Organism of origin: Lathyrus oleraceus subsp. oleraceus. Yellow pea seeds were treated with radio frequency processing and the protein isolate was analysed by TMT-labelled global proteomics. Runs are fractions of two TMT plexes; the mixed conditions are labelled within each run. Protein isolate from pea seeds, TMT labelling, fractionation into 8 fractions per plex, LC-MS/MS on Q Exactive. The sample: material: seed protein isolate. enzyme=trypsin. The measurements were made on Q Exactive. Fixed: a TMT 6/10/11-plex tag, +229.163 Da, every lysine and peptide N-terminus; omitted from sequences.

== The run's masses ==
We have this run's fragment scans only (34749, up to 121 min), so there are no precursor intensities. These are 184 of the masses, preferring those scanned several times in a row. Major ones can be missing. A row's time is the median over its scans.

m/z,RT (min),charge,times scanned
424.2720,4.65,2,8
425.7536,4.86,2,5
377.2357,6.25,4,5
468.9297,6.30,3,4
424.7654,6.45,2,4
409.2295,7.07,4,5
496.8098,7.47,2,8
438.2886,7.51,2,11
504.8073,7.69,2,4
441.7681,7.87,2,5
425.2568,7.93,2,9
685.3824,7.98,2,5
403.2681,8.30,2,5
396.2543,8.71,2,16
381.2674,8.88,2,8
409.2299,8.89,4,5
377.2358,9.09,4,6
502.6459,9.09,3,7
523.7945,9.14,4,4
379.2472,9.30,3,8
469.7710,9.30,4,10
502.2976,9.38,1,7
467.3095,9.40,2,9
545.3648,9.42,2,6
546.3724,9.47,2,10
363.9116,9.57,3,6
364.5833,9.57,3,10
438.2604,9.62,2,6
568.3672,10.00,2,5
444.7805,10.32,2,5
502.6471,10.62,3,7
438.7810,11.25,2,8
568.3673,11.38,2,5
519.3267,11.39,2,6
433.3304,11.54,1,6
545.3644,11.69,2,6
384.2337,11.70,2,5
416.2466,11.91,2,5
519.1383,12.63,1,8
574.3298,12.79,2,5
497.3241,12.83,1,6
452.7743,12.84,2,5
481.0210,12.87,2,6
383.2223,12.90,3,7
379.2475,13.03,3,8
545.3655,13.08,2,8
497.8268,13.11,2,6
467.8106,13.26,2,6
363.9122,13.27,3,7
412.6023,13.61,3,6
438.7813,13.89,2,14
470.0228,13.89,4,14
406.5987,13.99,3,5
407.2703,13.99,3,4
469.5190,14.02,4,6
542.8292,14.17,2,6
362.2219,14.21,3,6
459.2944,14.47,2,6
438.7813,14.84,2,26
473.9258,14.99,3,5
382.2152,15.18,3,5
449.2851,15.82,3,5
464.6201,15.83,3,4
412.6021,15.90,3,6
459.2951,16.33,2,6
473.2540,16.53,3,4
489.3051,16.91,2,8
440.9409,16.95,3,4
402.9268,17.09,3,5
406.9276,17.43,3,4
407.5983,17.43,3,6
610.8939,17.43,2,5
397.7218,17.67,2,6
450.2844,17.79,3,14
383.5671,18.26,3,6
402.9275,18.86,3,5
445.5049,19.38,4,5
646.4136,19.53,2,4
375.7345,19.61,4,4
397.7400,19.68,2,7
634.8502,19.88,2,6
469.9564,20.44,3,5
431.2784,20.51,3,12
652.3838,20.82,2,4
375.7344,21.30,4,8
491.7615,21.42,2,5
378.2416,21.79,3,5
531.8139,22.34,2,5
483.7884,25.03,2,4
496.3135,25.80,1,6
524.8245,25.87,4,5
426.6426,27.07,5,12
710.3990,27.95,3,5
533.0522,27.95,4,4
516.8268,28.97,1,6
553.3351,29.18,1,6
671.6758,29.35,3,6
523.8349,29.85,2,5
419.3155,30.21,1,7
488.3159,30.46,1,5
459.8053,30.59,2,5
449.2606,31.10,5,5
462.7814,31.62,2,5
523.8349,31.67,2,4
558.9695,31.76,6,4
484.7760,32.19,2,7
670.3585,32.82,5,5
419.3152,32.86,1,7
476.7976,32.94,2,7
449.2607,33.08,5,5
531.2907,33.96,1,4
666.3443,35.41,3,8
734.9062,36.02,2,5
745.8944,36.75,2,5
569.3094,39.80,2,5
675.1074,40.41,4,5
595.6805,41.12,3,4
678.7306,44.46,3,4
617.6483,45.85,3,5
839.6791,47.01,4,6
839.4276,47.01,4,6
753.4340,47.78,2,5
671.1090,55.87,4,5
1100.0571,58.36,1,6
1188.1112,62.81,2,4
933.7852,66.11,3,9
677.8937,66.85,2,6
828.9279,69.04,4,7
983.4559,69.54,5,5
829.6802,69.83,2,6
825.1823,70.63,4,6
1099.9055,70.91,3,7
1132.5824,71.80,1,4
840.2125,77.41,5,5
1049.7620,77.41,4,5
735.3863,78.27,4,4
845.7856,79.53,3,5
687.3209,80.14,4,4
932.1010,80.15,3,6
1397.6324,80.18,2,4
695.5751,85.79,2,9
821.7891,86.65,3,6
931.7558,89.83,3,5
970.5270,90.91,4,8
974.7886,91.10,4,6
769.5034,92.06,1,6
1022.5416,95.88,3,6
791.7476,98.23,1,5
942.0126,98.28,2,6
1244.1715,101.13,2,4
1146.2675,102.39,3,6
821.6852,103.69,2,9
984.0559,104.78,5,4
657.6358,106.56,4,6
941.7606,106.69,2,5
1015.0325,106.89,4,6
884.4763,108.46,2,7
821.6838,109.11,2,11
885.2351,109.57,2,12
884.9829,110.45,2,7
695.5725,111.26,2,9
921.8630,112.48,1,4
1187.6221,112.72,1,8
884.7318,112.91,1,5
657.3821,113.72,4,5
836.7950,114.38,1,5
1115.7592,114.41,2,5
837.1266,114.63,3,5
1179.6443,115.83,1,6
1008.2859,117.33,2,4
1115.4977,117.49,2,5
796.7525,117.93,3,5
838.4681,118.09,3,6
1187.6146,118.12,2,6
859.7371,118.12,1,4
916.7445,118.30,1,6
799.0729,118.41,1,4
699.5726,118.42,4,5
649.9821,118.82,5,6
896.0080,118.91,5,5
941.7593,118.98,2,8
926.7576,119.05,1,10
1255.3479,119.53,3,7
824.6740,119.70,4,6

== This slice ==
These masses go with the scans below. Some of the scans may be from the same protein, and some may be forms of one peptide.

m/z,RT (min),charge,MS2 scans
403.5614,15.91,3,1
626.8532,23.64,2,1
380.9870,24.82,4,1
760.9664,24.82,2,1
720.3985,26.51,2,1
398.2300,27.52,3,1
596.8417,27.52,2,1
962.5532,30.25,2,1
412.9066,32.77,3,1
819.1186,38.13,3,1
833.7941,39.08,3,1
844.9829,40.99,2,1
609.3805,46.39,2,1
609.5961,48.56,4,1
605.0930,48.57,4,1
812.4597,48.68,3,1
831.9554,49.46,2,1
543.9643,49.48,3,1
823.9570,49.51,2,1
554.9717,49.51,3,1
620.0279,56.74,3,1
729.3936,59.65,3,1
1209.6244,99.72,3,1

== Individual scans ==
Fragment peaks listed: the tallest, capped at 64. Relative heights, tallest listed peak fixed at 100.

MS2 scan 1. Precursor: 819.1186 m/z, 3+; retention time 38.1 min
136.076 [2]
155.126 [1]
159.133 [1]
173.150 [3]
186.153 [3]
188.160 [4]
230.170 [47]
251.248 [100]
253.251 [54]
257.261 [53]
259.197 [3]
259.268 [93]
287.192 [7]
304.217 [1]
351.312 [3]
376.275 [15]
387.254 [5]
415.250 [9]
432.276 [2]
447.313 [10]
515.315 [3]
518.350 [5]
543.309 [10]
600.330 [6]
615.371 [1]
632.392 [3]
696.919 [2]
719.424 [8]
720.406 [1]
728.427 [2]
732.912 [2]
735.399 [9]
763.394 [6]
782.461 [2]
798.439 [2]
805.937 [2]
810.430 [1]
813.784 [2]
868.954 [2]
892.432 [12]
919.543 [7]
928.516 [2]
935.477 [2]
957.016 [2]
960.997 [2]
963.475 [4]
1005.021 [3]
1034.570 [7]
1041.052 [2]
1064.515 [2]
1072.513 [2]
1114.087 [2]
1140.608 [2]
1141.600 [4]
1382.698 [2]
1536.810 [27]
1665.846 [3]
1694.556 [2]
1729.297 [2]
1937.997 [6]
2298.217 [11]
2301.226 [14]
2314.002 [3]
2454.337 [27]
Potential peptides:
* GQQGYEATKDTVSNAAK 99%
Fragment ions: 376.275 y1 +K, 447.313 y2 +A, 518.350 y3 +A, 632.392 y4 +N, 719.424 y5 +S, 919.543 y7 +TV, 1034.570 y8 +D, 782.461 y11(2+) +ATK, 928.516 y13(2+) +YE, 957.016 y14(2+) +G, 287.192 b1 +G, 415.250 b2 +Q, 543.309 b3 +Q, 600.330 b4 +G, 763.394 b5 +Y, 892.432 b6 +E, 963.475 b7 +A, 1064.515 b8 +T, 1536.810 b10 +KD, 1937.997 b14, 1005.021 b15(2+) +A, 615.371 y4-17, 810.430 b11-18(2+), 960.997 b14-17(2+), 259.197 a1, 387.254 a2, 515.315 a3, 735.399 a5, 935.477 a7, 136.076 Imm-Y, 230.170 intact tag

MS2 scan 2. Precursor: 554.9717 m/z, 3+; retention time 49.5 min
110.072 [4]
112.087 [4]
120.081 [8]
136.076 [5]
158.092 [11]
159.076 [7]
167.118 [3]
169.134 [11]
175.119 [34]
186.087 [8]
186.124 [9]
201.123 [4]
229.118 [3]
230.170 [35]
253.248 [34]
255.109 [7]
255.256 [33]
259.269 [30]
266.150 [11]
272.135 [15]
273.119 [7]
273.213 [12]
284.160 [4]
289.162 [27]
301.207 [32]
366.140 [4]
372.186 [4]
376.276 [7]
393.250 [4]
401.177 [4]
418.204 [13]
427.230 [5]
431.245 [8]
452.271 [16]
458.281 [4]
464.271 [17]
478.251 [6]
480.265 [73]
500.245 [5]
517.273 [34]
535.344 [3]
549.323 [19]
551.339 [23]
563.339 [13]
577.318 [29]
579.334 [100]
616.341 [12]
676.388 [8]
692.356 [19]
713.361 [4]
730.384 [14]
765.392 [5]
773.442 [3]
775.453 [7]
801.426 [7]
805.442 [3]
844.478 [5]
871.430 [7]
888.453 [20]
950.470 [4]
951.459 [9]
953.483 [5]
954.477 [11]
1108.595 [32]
Potential peptides:
* AYVP(+15.99)VSANVVENR 60%
Fragment ions: 175.119 y1 +R, 289.162 y2 +N, 418.204 y3 +E, 517.273 y4 +V, 616.341 y5 +V, 730.384 y6 +N, 801.426 y7 +A, 888.453 y8 +S, 301.207 b1 +A, 464.271 b2 +Y, 563.339 b3 +V, 676.388 b4 +P(+15.99), 775.453 b5 +V, 158.092 y1-17, 272.135 y2-17, 401.177 y3-17, 500.245 y4-17, 713.361 y6-17, 871.430 y8-17, 844.478 b6-18, 273.213 a1, 535.344 a3, 255.109 int SAN-18, 273.119 int SAN, 372.186 int VSAN, 112.087 Imm-R-17, 136.076 Imm-Y, 230.170 intact tag

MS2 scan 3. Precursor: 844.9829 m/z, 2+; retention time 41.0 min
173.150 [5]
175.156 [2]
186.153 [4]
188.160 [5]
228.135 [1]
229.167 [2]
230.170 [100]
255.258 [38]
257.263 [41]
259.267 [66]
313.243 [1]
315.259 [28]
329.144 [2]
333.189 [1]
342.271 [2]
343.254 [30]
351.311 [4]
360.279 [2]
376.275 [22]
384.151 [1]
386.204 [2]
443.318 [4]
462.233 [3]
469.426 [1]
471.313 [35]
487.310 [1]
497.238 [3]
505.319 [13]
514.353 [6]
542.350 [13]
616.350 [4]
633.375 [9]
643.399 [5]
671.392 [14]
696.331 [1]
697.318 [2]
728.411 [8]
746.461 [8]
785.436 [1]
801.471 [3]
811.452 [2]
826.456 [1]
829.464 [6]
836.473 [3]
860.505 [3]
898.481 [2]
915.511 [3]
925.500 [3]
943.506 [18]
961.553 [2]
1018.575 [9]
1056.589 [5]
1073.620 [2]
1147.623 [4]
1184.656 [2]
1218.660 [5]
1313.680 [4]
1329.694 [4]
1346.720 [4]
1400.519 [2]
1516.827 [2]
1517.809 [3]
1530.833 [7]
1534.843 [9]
Potential peptides:
* IQAEGTNLQEK 99%
Fragment ions: 376.275 y1 +K, 505.319 y2 +E, 633.375 y3 +Q, 746.461 y4 +L, 860.505 y5 +N, 961.553 y6 +T, 1018.575 y7 +G, 1147.623 y8 +E, 1218.660 y9 +A, 1346.720 y10 +Q, 343.254 b1 +I, 471.313 b2 +Q, 542.350 b3 +A, 671.392 b4 +E, 728.411 b5 +G, 829.464 b6 +T, 943.506 b7 +N, 1056.589 b8 +L, 1184.656 b9 +Q, 1313.680 b10 +E, 487.310 y2-18, 616.350 y3-17, 1329.694 y10-17, 811.452 b6-18, 925.500 b7-18, 315.259 a1, 443.318 a2, 514.353 a3, 643.399 a4, 801.471 a6, 915.511 a7, 836.473 prec-17(2+), 228.135 int NL, 329.144 int QAE, 386.204 int GTNL, 230.170 intact tag

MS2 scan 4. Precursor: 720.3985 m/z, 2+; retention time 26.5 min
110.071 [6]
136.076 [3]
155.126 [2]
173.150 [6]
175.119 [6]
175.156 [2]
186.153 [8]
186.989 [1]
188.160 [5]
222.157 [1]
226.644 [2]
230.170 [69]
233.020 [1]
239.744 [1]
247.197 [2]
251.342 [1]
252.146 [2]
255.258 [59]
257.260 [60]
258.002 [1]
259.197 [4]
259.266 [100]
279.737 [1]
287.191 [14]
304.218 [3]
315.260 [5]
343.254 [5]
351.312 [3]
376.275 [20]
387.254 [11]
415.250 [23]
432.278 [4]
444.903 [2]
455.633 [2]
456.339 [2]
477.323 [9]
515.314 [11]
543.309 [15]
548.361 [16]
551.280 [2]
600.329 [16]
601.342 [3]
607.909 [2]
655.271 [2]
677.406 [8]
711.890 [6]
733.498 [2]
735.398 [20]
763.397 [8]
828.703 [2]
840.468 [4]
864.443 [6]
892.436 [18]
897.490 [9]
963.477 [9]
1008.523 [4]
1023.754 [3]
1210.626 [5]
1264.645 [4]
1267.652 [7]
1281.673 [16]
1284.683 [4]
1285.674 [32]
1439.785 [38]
Against scan 1, the neutral mass is about 1015.55 Da lighter. Recurring here: that scan's b1, b2, b3, b4, b5, b6, b7 and y1.
Potential peptides:
* GQQGYEATK 99%
Fragment ions: 376.275 y1 +K, 477.323 y2 +T, 548.361 y3 +A, 677.406 y4 +E, 840.468 y5 +Y, 897.490 y6 +G, 287.191 b1 +G, 415.250 b2 +Q, 543.309 b3 +Q, 600.329 b4 +G, 763.397 b5 +Y, 892.436 b6 +E, 963.477 b7 +A, 1008.523 y7-17, 259.197 a1, 387.254 a2, 515.314 a3, 735.398 a5, 864.443 a6, 711.890 prec-17(2+), 1439.785 prec, 136.076 Imm-Y, 230.170 intact tag

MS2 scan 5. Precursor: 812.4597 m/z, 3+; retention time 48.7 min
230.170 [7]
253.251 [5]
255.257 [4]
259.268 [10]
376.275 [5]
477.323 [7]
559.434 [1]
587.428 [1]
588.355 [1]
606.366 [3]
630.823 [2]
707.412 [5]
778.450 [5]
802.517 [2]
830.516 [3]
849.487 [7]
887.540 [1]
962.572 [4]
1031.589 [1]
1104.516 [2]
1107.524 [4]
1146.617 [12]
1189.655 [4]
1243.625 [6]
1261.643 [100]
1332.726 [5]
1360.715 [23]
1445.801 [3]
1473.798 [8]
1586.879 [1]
Potential peptides:
* KNEGGSDDVIIAATETK 99%
Fragment ions: 376.275 y1 +K, 477.323 y2 +T, 606.366 y3 +E, 707.412 y4 +T, 778.450 y5 +A, 849.487 y6 +A, 962.572 y7 +I, 587.428 b1 +K, 830.516 b3 +NE, 887.540 b4 +G, 1031.589 b6 +GS, 1146.617 b7 +D, 1261.643 b8 +D, 1360.715 b9 +V, 1473.798 b10 +I, 1586.879 b11 +I, 588.355 y3-18, 1243.625 b8-18, 559.434 a1, 802.517 a3, 1445.801 a10, 230.170 intact tag

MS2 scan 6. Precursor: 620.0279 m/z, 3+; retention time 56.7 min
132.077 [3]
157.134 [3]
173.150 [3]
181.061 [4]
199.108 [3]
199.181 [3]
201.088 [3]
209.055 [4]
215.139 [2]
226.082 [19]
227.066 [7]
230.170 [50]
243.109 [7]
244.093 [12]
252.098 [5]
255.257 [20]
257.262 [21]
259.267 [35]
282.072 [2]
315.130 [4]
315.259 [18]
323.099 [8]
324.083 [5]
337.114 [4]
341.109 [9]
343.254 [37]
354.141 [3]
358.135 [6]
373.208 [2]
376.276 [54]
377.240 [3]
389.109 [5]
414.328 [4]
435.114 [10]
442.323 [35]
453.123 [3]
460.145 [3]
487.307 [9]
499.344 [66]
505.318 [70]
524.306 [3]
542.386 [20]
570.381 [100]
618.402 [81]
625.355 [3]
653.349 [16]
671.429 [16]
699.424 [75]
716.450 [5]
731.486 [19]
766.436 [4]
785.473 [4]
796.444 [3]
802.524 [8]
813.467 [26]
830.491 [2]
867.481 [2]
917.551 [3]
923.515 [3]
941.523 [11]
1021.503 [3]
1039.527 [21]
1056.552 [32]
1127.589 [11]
Potential peptides:
* IVGAENQDAILEK 99%
Fragment ions: 376.276 y1 +K, 505.318 y2 +E, 618.402 y3 +L, 731.486 y4 +I, 802.524 y5 +A, 917.551 y6 +D, 343.254 b1 +I, 442.323 b2 +V, 499.344 b3 +G, 570.381 b4 +A, 699.424 b5 +E, 813.467 b6 +N, 941.523 b7 +Q, 1056.552 b8 +D, 1127.589 b9 +A, 487.307 y2-18, 796.444 b6-17, 923.515 b7-18, 1039.527 b8-17, 315.259 a1, 414.328 a2, 542.386 a4, 671.429 a5, 785.473 a6, 201.088 int AE, 226.082 int EN-18, 243.109 int NQ, 244.093 int EN, 315.130 int AEN, 358.135 int NQD, 230.170 intact tag

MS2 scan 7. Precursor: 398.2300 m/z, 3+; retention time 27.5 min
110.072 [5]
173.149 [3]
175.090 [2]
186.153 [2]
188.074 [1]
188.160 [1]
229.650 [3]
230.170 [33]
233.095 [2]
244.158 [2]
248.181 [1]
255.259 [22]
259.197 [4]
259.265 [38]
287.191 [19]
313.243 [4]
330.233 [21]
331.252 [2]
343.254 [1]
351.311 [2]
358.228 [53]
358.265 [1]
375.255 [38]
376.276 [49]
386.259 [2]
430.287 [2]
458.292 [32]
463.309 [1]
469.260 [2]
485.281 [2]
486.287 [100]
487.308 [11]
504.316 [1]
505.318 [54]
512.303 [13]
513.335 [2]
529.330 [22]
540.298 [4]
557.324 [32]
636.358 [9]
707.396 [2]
Potential peptides:
* GAQAMEK 99%
Fragment ions: 376.276 y1 +K, 505.318 y2 +E, 636.358 y3 +M, 707.396 y4 +A, 287.191 b1 +G, 358.228 b2 +A, 486.287 b3 +Q, 557.324 b4 +A, 358.265 y1-18, 487.308 y2-18, 244.158 y2-18(2+), 469.260 b3-17, 540.298 b4-17, 259.197 a1, 330.233 a2, 458.292 a3, 529.330 a4, 230.170 intact tag

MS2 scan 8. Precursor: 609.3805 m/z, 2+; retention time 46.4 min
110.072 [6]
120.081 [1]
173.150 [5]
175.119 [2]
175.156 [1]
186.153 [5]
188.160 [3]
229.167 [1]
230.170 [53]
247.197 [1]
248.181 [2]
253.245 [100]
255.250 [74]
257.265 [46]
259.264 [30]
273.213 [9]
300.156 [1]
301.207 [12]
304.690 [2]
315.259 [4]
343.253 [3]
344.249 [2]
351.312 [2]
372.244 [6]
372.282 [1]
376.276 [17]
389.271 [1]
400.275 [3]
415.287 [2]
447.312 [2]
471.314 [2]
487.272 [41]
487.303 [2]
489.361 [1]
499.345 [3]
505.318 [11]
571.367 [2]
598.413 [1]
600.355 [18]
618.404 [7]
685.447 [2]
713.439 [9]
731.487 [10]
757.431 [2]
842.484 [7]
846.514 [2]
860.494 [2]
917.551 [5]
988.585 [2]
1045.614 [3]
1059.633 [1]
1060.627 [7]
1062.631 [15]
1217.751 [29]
Potential peptides:
* AADLIEK 50%
* AADLLEK 50%
I/L variants: identical fragment masses.
Fragment ions for the first candidate: 376.276 y1 +K, 505.318 y2 +E, 618.404 y3 +I, 731.487 y4 +L, 846.514 y5 +D, 917.551 y6 +A, 301.207 b1 +A, 372.244 b2 +A, 487.272 b3 +D, 600.355 b4 +L, 713.439 b5 +I, 842.484 b6 +E, 487.303 y2-18, 273.213 a1, 344.249 a2, 685.447 a5, 1217.751 prec, 300.156 int ADL, 230.170 intact tag

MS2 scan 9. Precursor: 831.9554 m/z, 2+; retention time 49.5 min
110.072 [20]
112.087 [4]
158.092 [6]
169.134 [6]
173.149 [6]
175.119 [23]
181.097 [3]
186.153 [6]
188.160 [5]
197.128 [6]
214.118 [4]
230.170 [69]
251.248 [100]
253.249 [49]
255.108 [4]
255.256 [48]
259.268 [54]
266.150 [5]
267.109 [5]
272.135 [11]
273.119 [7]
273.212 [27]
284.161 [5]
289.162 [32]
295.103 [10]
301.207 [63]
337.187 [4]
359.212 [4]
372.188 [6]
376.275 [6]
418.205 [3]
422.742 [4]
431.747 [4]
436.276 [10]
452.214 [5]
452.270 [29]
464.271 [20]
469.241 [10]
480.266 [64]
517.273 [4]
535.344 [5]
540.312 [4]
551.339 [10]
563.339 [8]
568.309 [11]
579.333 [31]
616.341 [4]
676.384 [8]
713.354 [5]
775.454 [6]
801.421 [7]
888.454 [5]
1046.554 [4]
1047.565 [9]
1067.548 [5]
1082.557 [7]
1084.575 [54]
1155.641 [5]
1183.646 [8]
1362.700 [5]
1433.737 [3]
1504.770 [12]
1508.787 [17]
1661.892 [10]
Potential peptides: none found

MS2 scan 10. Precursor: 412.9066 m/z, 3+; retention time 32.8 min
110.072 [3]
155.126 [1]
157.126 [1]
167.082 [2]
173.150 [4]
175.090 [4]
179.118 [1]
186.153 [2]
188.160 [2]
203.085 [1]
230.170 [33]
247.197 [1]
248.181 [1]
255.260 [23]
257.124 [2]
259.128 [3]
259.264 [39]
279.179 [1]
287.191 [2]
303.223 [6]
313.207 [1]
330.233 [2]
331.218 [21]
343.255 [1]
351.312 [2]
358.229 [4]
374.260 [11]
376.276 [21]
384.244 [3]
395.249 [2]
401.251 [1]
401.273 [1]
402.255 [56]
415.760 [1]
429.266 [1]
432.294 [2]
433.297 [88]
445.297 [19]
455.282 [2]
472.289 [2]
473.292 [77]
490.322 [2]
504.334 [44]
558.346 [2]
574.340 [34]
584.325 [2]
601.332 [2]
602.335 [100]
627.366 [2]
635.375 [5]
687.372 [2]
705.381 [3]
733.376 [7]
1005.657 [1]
Potential peptides:
* TAAEMAGK 99%
Fragment ions: 376.276 y1 +K, 433.297 y2 +G, 504.334 y3 +A, 635.375 y4 +M, 331.218 b1 +T, 402.255 b2 +A, 473.292 b3 +A, 602.335 b4 +E, 733.376 b5 +M, 384.244 b2-18, 455.282 b3-18, 584.325 b4-18, 303.223 a1, 374.260 a2, 445.297 a3, 574.340 a4, 705.381 a5, 175.090 int MA-28, 203.085 int MA, 230.170 intact tag

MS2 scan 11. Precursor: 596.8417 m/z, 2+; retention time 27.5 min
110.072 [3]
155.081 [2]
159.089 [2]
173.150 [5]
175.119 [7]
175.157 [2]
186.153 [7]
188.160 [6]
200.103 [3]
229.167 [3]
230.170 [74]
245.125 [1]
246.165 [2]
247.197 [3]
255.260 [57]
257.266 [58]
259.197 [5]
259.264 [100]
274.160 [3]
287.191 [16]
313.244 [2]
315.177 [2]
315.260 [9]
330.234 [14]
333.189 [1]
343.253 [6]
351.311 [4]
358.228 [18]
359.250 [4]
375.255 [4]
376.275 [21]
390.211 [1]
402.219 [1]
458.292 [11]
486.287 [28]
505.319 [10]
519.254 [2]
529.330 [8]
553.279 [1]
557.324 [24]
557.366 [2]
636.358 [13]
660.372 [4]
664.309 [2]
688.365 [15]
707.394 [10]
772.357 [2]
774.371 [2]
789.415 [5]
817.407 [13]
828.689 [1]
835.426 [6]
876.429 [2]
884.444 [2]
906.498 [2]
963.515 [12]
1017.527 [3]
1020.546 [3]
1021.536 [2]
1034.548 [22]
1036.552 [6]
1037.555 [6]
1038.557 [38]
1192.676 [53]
The same neutral mass as scan 7, at another charge and at about the same time. Shared peaks include that scan's b1, b2, b3, b4, y1, y2, y3 and y4.
Potential peptides:
* GAQAMEK 99%
Fragment ions: 376.275 y1 +K, 505.319 y2 +E, 636.358 y3 +M, 707.394 y4 +A, 906.498 y6 +AQ, 287.191 b1 +G, 358.228 b2 +A, 486.287 b3 +Q, 557.324 b4 +A, 688.365 b5 +M, 817.407 b6 +E, 359.250 y1-17, 259.197 a1, 330.234 a2, 458.292 a3, 529.330 a4, 660.372 a5, 789.415 a6, 1192.676 prec, 230.170 intact tag

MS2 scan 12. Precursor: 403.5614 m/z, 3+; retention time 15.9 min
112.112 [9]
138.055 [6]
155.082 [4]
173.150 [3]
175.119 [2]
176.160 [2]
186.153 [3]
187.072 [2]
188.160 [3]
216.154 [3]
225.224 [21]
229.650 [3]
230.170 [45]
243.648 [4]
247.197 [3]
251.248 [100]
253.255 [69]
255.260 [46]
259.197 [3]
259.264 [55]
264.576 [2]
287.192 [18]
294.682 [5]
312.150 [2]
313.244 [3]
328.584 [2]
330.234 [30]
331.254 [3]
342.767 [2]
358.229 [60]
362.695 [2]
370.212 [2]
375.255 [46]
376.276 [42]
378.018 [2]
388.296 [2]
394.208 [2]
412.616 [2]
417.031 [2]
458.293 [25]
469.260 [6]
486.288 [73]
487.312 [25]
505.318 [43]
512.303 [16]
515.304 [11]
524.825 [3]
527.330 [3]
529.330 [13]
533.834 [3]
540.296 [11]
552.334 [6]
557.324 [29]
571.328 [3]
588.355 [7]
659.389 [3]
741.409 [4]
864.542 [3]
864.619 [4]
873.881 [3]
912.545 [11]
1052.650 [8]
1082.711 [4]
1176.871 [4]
Relative to scan 11, the neutral mass is about 15.99 Da heavier. Shared peaks include that scan's b1, b2, b3, b4, y1 and y2.
Potential peptides:
* GAQAM(+15.99)EK 99%
Fragment ions: 376.276 y1 +K, 505.318 y2 +E, 287.192 b1 +G, 358.229 b2 +A, 486.288 b3 +Q, 557.324 b4 +A, 487.312 y2-18, 588.355 y3-64, 659.389 y4-64, 469.260 b3-17, 540.296 b4-17, 259.197 a1, 330.234 a2, 458.293 a3, 529.330 a4, 230.170 intact tag

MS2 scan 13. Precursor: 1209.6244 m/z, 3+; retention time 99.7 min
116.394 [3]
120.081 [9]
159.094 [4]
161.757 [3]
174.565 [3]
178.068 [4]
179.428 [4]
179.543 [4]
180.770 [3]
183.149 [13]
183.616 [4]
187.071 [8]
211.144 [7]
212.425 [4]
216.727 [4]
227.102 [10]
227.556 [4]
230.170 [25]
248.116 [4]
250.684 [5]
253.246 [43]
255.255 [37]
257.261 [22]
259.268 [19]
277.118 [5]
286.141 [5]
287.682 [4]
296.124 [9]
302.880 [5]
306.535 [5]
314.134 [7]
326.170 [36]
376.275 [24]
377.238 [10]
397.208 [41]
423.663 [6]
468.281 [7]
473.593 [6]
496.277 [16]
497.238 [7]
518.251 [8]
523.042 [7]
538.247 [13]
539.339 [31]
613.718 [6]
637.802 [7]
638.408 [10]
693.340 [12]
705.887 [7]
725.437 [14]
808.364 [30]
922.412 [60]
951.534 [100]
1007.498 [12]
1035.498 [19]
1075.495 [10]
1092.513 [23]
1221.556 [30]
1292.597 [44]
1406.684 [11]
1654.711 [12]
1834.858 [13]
Potential peptides:
* FSNDDNLGEAIIPLDAVFEEGSLPESVYK 90%
Fragment ions: 376.275 y1 +K, 539.339 y2 +Y, 638.408 y3 +V, 725.437 y4 +S, 951.534 y6 +PE, 377.238 b1 +F, 693.340 b4 +SND, 808.364 b5 +D, 922.412 b6 +N, 1035.498 b7 +L, 1092.513 b8 +G, 1221.556 b9 +E, 1292.597 b10 +A, 1075.495 b8-17, 1007.498 a7, 183.149 int IP-28, 187.071 int GE, 211.144 int IP, 227.102 int PE, 277.118 int FE, 286.141 int DAV, 296.124 int PES-18, 314.134 int PES, 326.170 int PLD, 397.208 int PLDA, 496.277 int PLDAV, 120.081 Imm-F, 230.170 intact tag

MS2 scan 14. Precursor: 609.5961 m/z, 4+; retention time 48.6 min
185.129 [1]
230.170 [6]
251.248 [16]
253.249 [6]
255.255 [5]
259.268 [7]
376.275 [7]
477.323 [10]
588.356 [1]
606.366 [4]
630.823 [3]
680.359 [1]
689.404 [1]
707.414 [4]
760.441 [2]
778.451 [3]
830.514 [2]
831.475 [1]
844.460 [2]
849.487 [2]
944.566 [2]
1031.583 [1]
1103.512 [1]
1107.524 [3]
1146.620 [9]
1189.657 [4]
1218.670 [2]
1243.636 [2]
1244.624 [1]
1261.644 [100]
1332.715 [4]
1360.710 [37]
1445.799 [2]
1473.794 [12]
The same neutral mass as scan 5, at another charge and at about the same time. The peaks in common include scan 5's b9, b10, y1, y2, y3, y4, y5 and y6.
Potential peptides:
* KNEGGSDDVIIAATETK 99%
Fragment ions: 376.275 y1 +K, 477.323 y2 +T, 606.366 y3 +E, 707.414 y4 +T, 778.451 y5 +A, 849.487 y6 +A, 830.514 b3 +KNE, 1031.583 b6 +GGS, 1146.620 b7 +D, 1261.644 b8 +D, 1360.710 b9 +V, 1473.794 b10 +I, 588.356 y3-18, 689.404 y4-18, 760.441 y5-18, 831.475 y6-18, 1243.636 b8-18, 1244.624 b8-17, 1332.715 a9, 1445.799 a10, 185.129 int IA, 230.170 intact tag

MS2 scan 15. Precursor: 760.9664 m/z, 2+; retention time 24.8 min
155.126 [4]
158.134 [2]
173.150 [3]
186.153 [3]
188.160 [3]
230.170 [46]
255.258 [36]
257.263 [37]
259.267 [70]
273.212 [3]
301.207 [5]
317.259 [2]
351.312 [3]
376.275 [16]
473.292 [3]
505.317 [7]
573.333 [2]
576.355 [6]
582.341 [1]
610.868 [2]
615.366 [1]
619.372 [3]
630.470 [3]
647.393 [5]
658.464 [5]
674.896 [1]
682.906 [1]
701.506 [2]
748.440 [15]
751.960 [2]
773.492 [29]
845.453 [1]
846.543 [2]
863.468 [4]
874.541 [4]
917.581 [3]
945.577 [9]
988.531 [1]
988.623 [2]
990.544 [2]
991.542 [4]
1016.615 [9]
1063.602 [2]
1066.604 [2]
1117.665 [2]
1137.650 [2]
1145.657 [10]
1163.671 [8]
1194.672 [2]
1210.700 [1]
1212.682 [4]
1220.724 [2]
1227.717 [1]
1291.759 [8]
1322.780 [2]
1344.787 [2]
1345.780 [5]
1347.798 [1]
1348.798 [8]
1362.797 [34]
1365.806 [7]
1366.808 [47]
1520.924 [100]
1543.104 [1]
Potential peptides:
* AKDTAAEK 99%
Fragment ions: 376.275 y1 +K, 505.317 y2 +E, 576.355 y3 +A, 647.393 y4 +A, 748.440 y5 +T, 863.468 y6 +D, 1220.724 y7 +K, 610.868 y7(2+), 301.207 b1 +A, 658.464 b2 +K, 773.492 b3 +D, 874.541 b4 +T, 945.577 b5 +A, 473.292 b5(2+), 1016.615 b6 +A, 1145.657 b7 +E, 573.333 b7(2+), 845.453 y6-18, 273.212 a1, 630.470 a2, 846.543 a4, 917.581 a5, 988.623 a6, 1117.665 a7, 751.960 prec-18(2+), 1520.924 prec, 230.170 intact tag

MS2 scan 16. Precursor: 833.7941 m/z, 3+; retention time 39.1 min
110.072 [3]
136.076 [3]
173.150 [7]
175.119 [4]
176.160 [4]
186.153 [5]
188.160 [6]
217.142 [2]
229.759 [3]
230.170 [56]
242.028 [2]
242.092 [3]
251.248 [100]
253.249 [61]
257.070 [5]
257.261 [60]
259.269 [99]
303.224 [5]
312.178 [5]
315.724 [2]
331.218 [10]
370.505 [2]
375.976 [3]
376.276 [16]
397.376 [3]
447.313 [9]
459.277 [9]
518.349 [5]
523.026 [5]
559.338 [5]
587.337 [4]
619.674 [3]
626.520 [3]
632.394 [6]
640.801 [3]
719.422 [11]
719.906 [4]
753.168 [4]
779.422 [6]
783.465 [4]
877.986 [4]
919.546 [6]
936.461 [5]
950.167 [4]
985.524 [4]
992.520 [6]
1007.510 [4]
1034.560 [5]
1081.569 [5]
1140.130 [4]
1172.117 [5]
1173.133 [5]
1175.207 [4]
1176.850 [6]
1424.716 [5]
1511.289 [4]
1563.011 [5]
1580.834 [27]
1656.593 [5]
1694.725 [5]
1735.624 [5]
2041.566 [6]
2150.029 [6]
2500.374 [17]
Potential peptides:
* TQQGYEATKDTVSNAAK 99%
Fragment ions: 376.276 y1 +K, 447.313 y2 +A, 518.349 y3 +A, 632.394 y4 +N, 719.422 y5 +S, 919.546 y7 +TV, 1034.560 y8 +D, 331.218 b1 +T, 459.277 b2 +Q, 587.337 b3 +Q, 936.461 b6 +GYE, 1007.510 b7 +A, 1580.834 b10 +TKD, 303.224 a1, 559.338 a3, 136.076 Imm-Y, 230.170 intact tag

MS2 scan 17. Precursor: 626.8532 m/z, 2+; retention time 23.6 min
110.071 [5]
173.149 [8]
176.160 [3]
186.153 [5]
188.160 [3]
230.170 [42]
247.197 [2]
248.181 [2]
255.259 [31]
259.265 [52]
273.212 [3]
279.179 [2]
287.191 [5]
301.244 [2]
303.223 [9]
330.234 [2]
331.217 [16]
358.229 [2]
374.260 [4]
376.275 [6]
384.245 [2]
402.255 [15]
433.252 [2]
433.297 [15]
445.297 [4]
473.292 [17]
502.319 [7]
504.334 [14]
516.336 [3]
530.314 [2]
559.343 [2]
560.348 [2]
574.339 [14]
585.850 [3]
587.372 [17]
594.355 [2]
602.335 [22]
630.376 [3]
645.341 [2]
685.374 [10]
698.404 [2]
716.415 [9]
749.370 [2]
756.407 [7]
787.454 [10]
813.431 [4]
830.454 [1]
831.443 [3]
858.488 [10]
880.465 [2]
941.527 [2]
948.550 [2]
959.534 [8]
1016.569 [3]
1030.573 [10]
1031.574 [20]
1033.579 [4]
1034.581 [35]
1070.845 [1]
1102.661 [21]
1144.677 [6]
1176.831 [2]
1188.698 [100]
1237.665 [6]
Relative to scan 10, this peptide measures about 15.99 Da heavier. Shared peaks include scan 10's b1, b2, b3, b4, y1, y2 and y3. Moved by the same mass: scan 10's b5 to 749.370.
Potential peptides:
* TAAEM(+15.99)AGK 99%
Fragment ions: 376.275 y1 +K, 433.297 y2 +G, 504.334 y3 +A, 331.217 b1 +T, 402.255 b2 +A, 473.292 b3 +A, 602.335 b4 +E, 749.370 b5 +M(+15.99), 587.372 y4-64, 716.415 y5-64, 787.454 y6-64, 858.488 y7-64, 384.245 b2-18, 685.374 b5-64, 756.407 b6-64, 813.431 b7-64, 303.223 a1, 374.260 a2, 445.297 a3, 574.339 a4, 230.170 intact tag

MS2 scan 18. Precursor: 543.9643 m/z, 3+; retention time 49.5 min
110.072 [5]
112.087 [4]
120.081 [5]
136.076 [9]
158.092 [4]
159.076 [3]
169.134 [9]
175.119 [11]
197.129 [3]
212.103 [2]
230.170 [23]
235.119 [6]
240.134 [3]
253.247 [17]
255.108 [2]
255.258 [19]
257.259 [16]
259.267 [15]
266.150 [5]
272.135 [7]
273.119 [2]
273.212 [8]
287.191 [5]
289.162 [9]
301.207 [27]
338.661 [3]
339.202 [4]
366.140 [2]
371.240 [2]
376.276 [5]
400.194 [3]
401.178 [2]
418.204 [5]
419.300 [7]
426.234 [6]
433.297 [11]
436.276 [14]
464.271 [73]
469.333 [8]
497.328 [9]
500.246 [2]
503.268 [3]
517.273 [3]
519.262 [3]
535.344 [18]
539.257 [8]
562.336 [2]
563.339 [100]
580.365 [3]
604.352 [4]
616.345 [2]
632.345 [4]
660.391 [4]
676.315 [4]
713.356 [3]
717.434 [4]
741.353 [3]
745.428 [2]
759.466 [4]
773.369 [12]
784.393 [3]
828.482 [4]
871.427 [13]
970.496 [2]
Potential peptides:
* AYVPVSAN(-17.03)VVENR 75%
Fragment ions: 175.119 y1 +R, 289.162 y2 +N, 418.204 y3 +E, 517.273 y4 +V, 616.345 y5 +V, 713.356 y6 +N(-17.03), 784.393 y7 +A, 871.427 y8 +S, 970.496 y9 +V, 301.207 b1 +A, 464.271 b2 +Y, 563.339 b3 +V, 660.391 b4 +P, 759.466 b5 +V, 158.092 y1-17, 272.135 y2-17, 400.194 y3-18, 401.178 y3-17, 500.246 y4-17, 828.482 b6-18, 273.212 a1, 436.276 a2, 535.344 a3, 159.076 int SA, 169.134 int VP-28, 197.129 int VP, 112.087 Imm-R-17, 136.076 Imm-Y, 230.170 intact tag

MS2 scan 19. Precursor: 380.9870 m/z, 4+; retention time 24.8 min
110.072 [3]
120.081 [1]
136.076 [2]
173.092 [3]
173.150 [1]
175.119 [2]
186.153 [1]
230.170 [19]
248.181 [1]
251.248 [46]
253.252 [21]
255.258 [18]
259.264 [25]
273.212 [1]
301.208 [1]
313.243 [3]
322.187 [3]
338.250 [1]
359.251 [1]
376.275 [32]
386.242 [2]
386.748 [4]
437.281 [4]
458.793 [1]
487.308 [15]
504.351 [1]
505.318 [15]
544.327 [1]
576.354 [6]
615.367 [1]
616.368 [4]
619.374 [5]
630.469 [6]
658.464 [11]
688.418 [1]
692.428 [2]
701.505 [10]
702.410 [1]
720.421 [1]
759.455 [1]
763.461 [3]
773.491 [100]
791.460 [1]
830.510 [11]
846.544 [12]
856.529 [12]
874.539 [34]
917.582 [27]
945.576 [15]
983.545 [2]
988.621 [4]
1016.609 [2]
Same neutral mass as scan 15, in a different charge state and at about the same time. Recurring here: scan 15's b2, b3, b4, b5, b6, y1, y2 and y3.
Potential peptides:
* AKDTAAEK 99%
Fragment ions: 376.275 y1 +K, 505.318 y2 +E, 576.354 y3 +A, 301.208 b1 +A, 658.464 b2 +K, 773.491 b3 +D, 874.539 b4 +T, 945.576 b5 +A, 1016.609 b6 +A, 359.251 y1-17, 487.308 y2-18, 856.529 b4-18, 273.212 a1, 630.469 a2, 846.544 a4, 917.582 a5, 988.621 a6, 173.092 int TA, 230.170 intact tag

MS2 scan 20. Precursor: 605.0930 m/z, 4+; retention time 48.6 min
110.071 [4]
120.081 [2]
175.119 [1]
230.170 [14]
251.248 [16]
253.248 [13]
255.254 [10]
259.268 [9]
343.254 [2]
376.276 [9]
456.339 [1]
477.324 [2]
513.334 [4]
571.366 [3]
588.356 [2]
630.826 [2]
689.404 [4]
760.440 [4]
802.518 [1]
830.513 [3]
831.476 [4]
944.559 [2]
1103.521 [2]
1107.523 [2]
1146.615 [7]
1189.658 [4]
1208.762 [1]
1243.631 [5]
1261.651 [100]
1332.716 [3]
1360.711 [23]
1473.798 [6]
Potential peptides:
* KNEGGSDDVIIAAT(-18.01)ETK 45%
* KNEGGSDDVIIAATE(-18.01)TK 40%
Positional isomers that this scan does not fully resolve.
Fragment ions for the first candidate: 376.276 y1 +K, 477.324 y2 +T, 689.404 y4 +T(-18.01)E, 760.440 y5 +A, 831.476 y6 +A, 830.513 b3 +KNE, 944.559 b5 +GG, 1146.615 b7 +SD, 1261.651 b8 +D, 1360.711 b9 +V, 1473.798 b10 +I, 588.356 y3-18, 1243.631 b8-18, 802.518 a3, 1332.716 a9, 230.170 intact tag

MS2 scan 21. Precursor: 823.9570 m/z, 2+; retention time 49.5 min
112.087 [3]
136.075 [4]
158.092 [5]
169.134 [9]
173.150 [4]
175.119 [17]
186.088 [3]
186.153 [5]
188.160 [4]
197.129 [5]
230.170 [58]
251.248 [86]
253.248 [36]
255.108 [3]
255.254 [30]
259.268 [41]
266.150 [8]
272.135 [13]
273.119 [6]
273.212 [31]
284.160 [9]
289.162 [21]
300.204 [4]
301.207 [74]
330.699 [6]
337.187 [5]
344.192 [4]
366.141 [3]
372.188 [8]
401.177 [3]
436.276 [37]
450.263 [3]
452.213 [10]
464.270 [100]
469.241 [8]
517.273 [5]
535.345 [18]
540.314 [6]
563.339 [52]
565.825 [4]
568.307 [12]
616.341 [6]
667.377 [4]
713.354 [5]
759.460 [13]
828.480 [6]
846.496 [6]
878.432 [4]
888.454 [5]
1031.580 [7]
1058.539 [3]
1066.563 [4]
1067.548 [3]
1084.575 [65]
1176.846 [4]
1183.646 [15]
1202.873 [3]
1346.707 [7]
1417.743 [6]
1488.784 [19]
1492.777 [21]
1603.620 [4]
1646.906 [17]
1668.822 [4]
Potential peptides:
* AYVPVSANVVENR 99%
Fragment ions: 175.119 y1 +R, 289.162 y2 +N, 517.273 y4 +VE, 616.341 y5 +V, 888.454 y8 +SAN, 1084.575 y10 +PV, 1183.646 y11 +V, 1346.707 y12 +Y, 301.207 b1 +A, 464.270 b2 +Y, 563.339 b3 +V, 759.460 b5 +PV, 846.496 b6 +S, 1031.580 b8 +AN, 158.092 y1-17, 272.135 y2-17, 401.177 y3-17, 713.354 y6-17, 1066.563 y10-18, 1067.548 y10-17, 828.480 b6-18, 273.212 a1, 436.276 a2, 535.345 a3, 1646.906 prec, 169.134 int VP-28, 186.088 int AN, 197.129 int VP, 255.108 int SAN-18, 266.150 int PVS-18, 273.119 int SAN, 284.160 int PVS, 372.188 int VSAN, 469.241 int PVSAN, 568.307 int PVSANV, 112.087 Imm-R-17, 136.075 Imm-Y, 230.170 intact tag

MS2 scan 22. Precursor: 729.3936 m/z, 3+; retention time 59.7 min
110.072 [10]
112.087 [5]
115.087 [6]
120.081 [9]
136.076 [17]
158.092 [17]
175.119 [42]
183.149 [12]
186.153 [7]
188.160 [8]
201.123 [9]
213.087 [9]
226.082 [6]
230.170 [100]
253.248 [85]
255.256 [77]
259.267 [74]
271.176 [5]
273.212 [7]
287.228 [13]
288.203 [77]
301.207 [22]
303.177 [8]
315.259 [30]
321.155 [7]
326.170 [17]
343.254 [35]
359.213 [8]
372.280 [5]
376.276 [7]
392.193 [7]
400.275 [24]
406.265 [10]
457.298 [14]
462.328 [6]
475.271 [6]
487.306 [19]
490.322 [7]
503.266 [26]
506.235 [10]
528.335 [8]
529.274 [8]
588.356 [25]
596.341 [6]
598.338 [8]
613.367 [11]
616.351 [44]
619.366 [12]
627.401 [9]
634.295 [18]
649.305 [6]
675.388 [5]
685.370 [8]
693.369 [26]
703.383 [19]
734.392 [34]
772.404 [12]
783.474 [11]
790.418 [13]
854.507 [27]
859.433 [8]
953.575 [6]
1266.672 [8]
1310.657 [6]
Potential peptides:
* AVSESSSNNQVAGLPIDLR 99%
Fragment ions: 175.119 y1 +R, 288.203 y2 +L, 613.367 y5 +PID, 783.474 y7 +GL, 854.507 y8 +A, 953.575 y9 +V, 598.338 y11(2+) +NQ, 301.207 b1 +A, 400.275 b2 +V, 487.306 b3 +S, 616.351 b4 +E, 703.383 b5 +S, 790.418 b6 +S, 158.092 y1-17, 271.176 y2-17, 596.341 y5-17, 685.370 b5-18, 772.404 b6-18, 859.433 b7-18, 273.212 a1, 372.280 a2, 588.356 a4, 675.388 a5, 326.170 int PID, 112.087 Imm-R-17, 230.170 intact tag

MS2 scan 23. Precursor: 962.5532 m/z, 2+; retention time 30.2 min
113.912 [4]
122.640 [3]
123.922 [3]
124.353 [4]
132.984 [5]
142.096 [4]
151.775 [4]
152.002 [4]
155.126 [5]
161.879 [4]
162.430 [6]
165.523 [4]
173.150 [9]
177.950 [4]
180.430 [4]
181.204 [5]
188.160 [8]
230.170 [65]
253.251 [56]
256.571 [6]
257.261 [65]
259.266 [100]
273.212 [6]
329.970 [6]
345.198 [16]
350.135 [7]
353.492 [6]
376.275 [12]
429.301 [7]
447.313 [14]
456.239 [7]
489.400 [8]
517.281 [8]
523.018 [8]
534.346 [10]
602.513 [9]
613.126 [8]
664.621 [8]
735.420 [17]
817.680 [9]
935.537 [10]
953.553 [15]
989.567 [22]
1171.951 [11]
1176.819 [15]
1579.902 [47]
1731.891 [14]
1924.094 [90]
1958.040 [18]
Potential peptides:
* DATKDTVSNSAK 99%
Fragment ions: 376.275 y1 +K, 447.313 y2 +A, 534.346 y3 +S, 735.420 y5 +SN, 935.537 y7 +TV, 1579.902 y11, 345.198 b1 +D, 517.281 b3 +AT, 989.567 b5 +KD, 429.301 y2-18, 953.553 prec-18(2+), 1924.094 prec, 230.170 intact tag

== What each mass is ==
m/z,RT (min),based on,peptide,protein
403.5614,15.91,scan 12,GAQAM(+15.99)EK,Seed biotin-containing protein SBP65 (A0A9D4X1H4)
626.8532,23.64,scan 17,TAAEM(+15.99)AGK,Seed biotin-containing protein SBP65 (A0A9D4X1H4)
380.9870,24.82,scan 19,AKDTAAEK,Seed biotin-containing protein SBP65 (A0A9D4X1H4)
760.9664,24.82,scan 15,AKDTAAEK,Seed biotin-containing protein SBP65 (A0A9D4X1H4)
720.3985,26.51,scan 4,GQQGYEATK,Seed biotin-containing protein SBP65 (A0A9D4X1H4)
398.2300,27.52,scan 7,GAQAMEK,Seed biotin-containing protein SBP65 (A0A9D4X1H4)
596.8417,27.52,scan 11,GAQAMEK,Seed biotin-containing protein SBP65 (A0A9D4X1H4)
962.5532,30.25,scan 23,DATKDTVSNSAK,Seed biotin-containing protein SBP65 (A0A9D4X1H4)
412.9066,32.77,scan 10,TAAEMAGK,Seed biotin-containing protein SBP65 (A0A9D4X1H4)
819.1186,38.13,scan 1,GQQGYEATKDTVSNAAK,Seed biotin-containing protein SBP65 (A0A9D4X1H4)
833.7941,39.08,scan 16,TQQGYEATKDTVSNAAK,Seed biotin-containing protein SBP65 (A0A9D4X1H4)
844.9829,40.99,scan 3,IQAEGTNLQEK,Seed biotin-containing protein SBP65 (A0A9D4X1H4)
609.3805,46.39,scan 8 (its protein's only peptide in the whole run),AADLIEK (I or L uncertain),aldehyde dehydrogenase (NAD(+)) (A0A9D5APG0) (rests on one peptide)
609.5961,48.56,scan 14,KNEGGSDDVIIAATETK,Seed biotin-containing protein SBP65 (A0A9D4X1H4)
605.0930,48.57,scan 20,KNEGGSDDVIIAAT(-18.01)ETK (site uncertain),Seed biotin-containing protein SBP65 (A0A9D4X1H4)
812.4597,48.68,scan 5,KNEGGSDDVIIAATETK,Seed biotin-containing protein SBP65 (A0A9D4X1H4)
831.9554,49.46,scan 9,unlabelled,-
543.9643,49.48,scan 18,AYVPVSAN(-17.03)VVENR (uncertain),"Seed biotin-containing protein SBP65 (A0A9D4X1H4), if the peptide is right"
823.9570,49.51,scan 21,AYVPVSANVVENR,Seed biotin-containing protein SBP65 (A0A9D4X1H4)
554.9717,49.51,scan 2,AYVP(+15.99)VSANVVENR (uncertain),"Seed biotin-containing protein SBP65 (A0A9D4X1H4), if the peptide is right"
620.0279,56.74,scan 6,IVGAENQDAILEK,Seed biotin-containing protein SBP65 (A0A9D4X1H4)
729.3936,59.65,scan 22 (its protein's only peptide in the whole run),AVSESSSNNQVAGLPIDLR,"Enoyl-[acyl-carrier-protein] reductase [NADH], chloroplastic (A0A9D4Y040) (rests on one peptide)"
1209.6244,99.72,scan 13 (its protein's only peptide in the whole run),FSNDDNLGEAIIPLDAVFEEGSLPESVYK,C2 domain-containing protein (A0A9D4XN44) (rests on one peptide)

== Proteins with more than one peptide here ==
- Scans 1, 3, 4, 5, 6, 7, 10, 11, 12, 14, 15, 16, 17, 19, 20, 21 and 23: 11 peptides of Seed biotin-containing protein SBP65 (KIW84_057599, A0A9D4X1H4). These scans cover residues 96-108, 167-179, 211-217, 223-234, 243-250, 262-278, 328-344, 381-388, 517-527 and 568-584 of its 584 residues. Scans 2 and 18 may belong here too.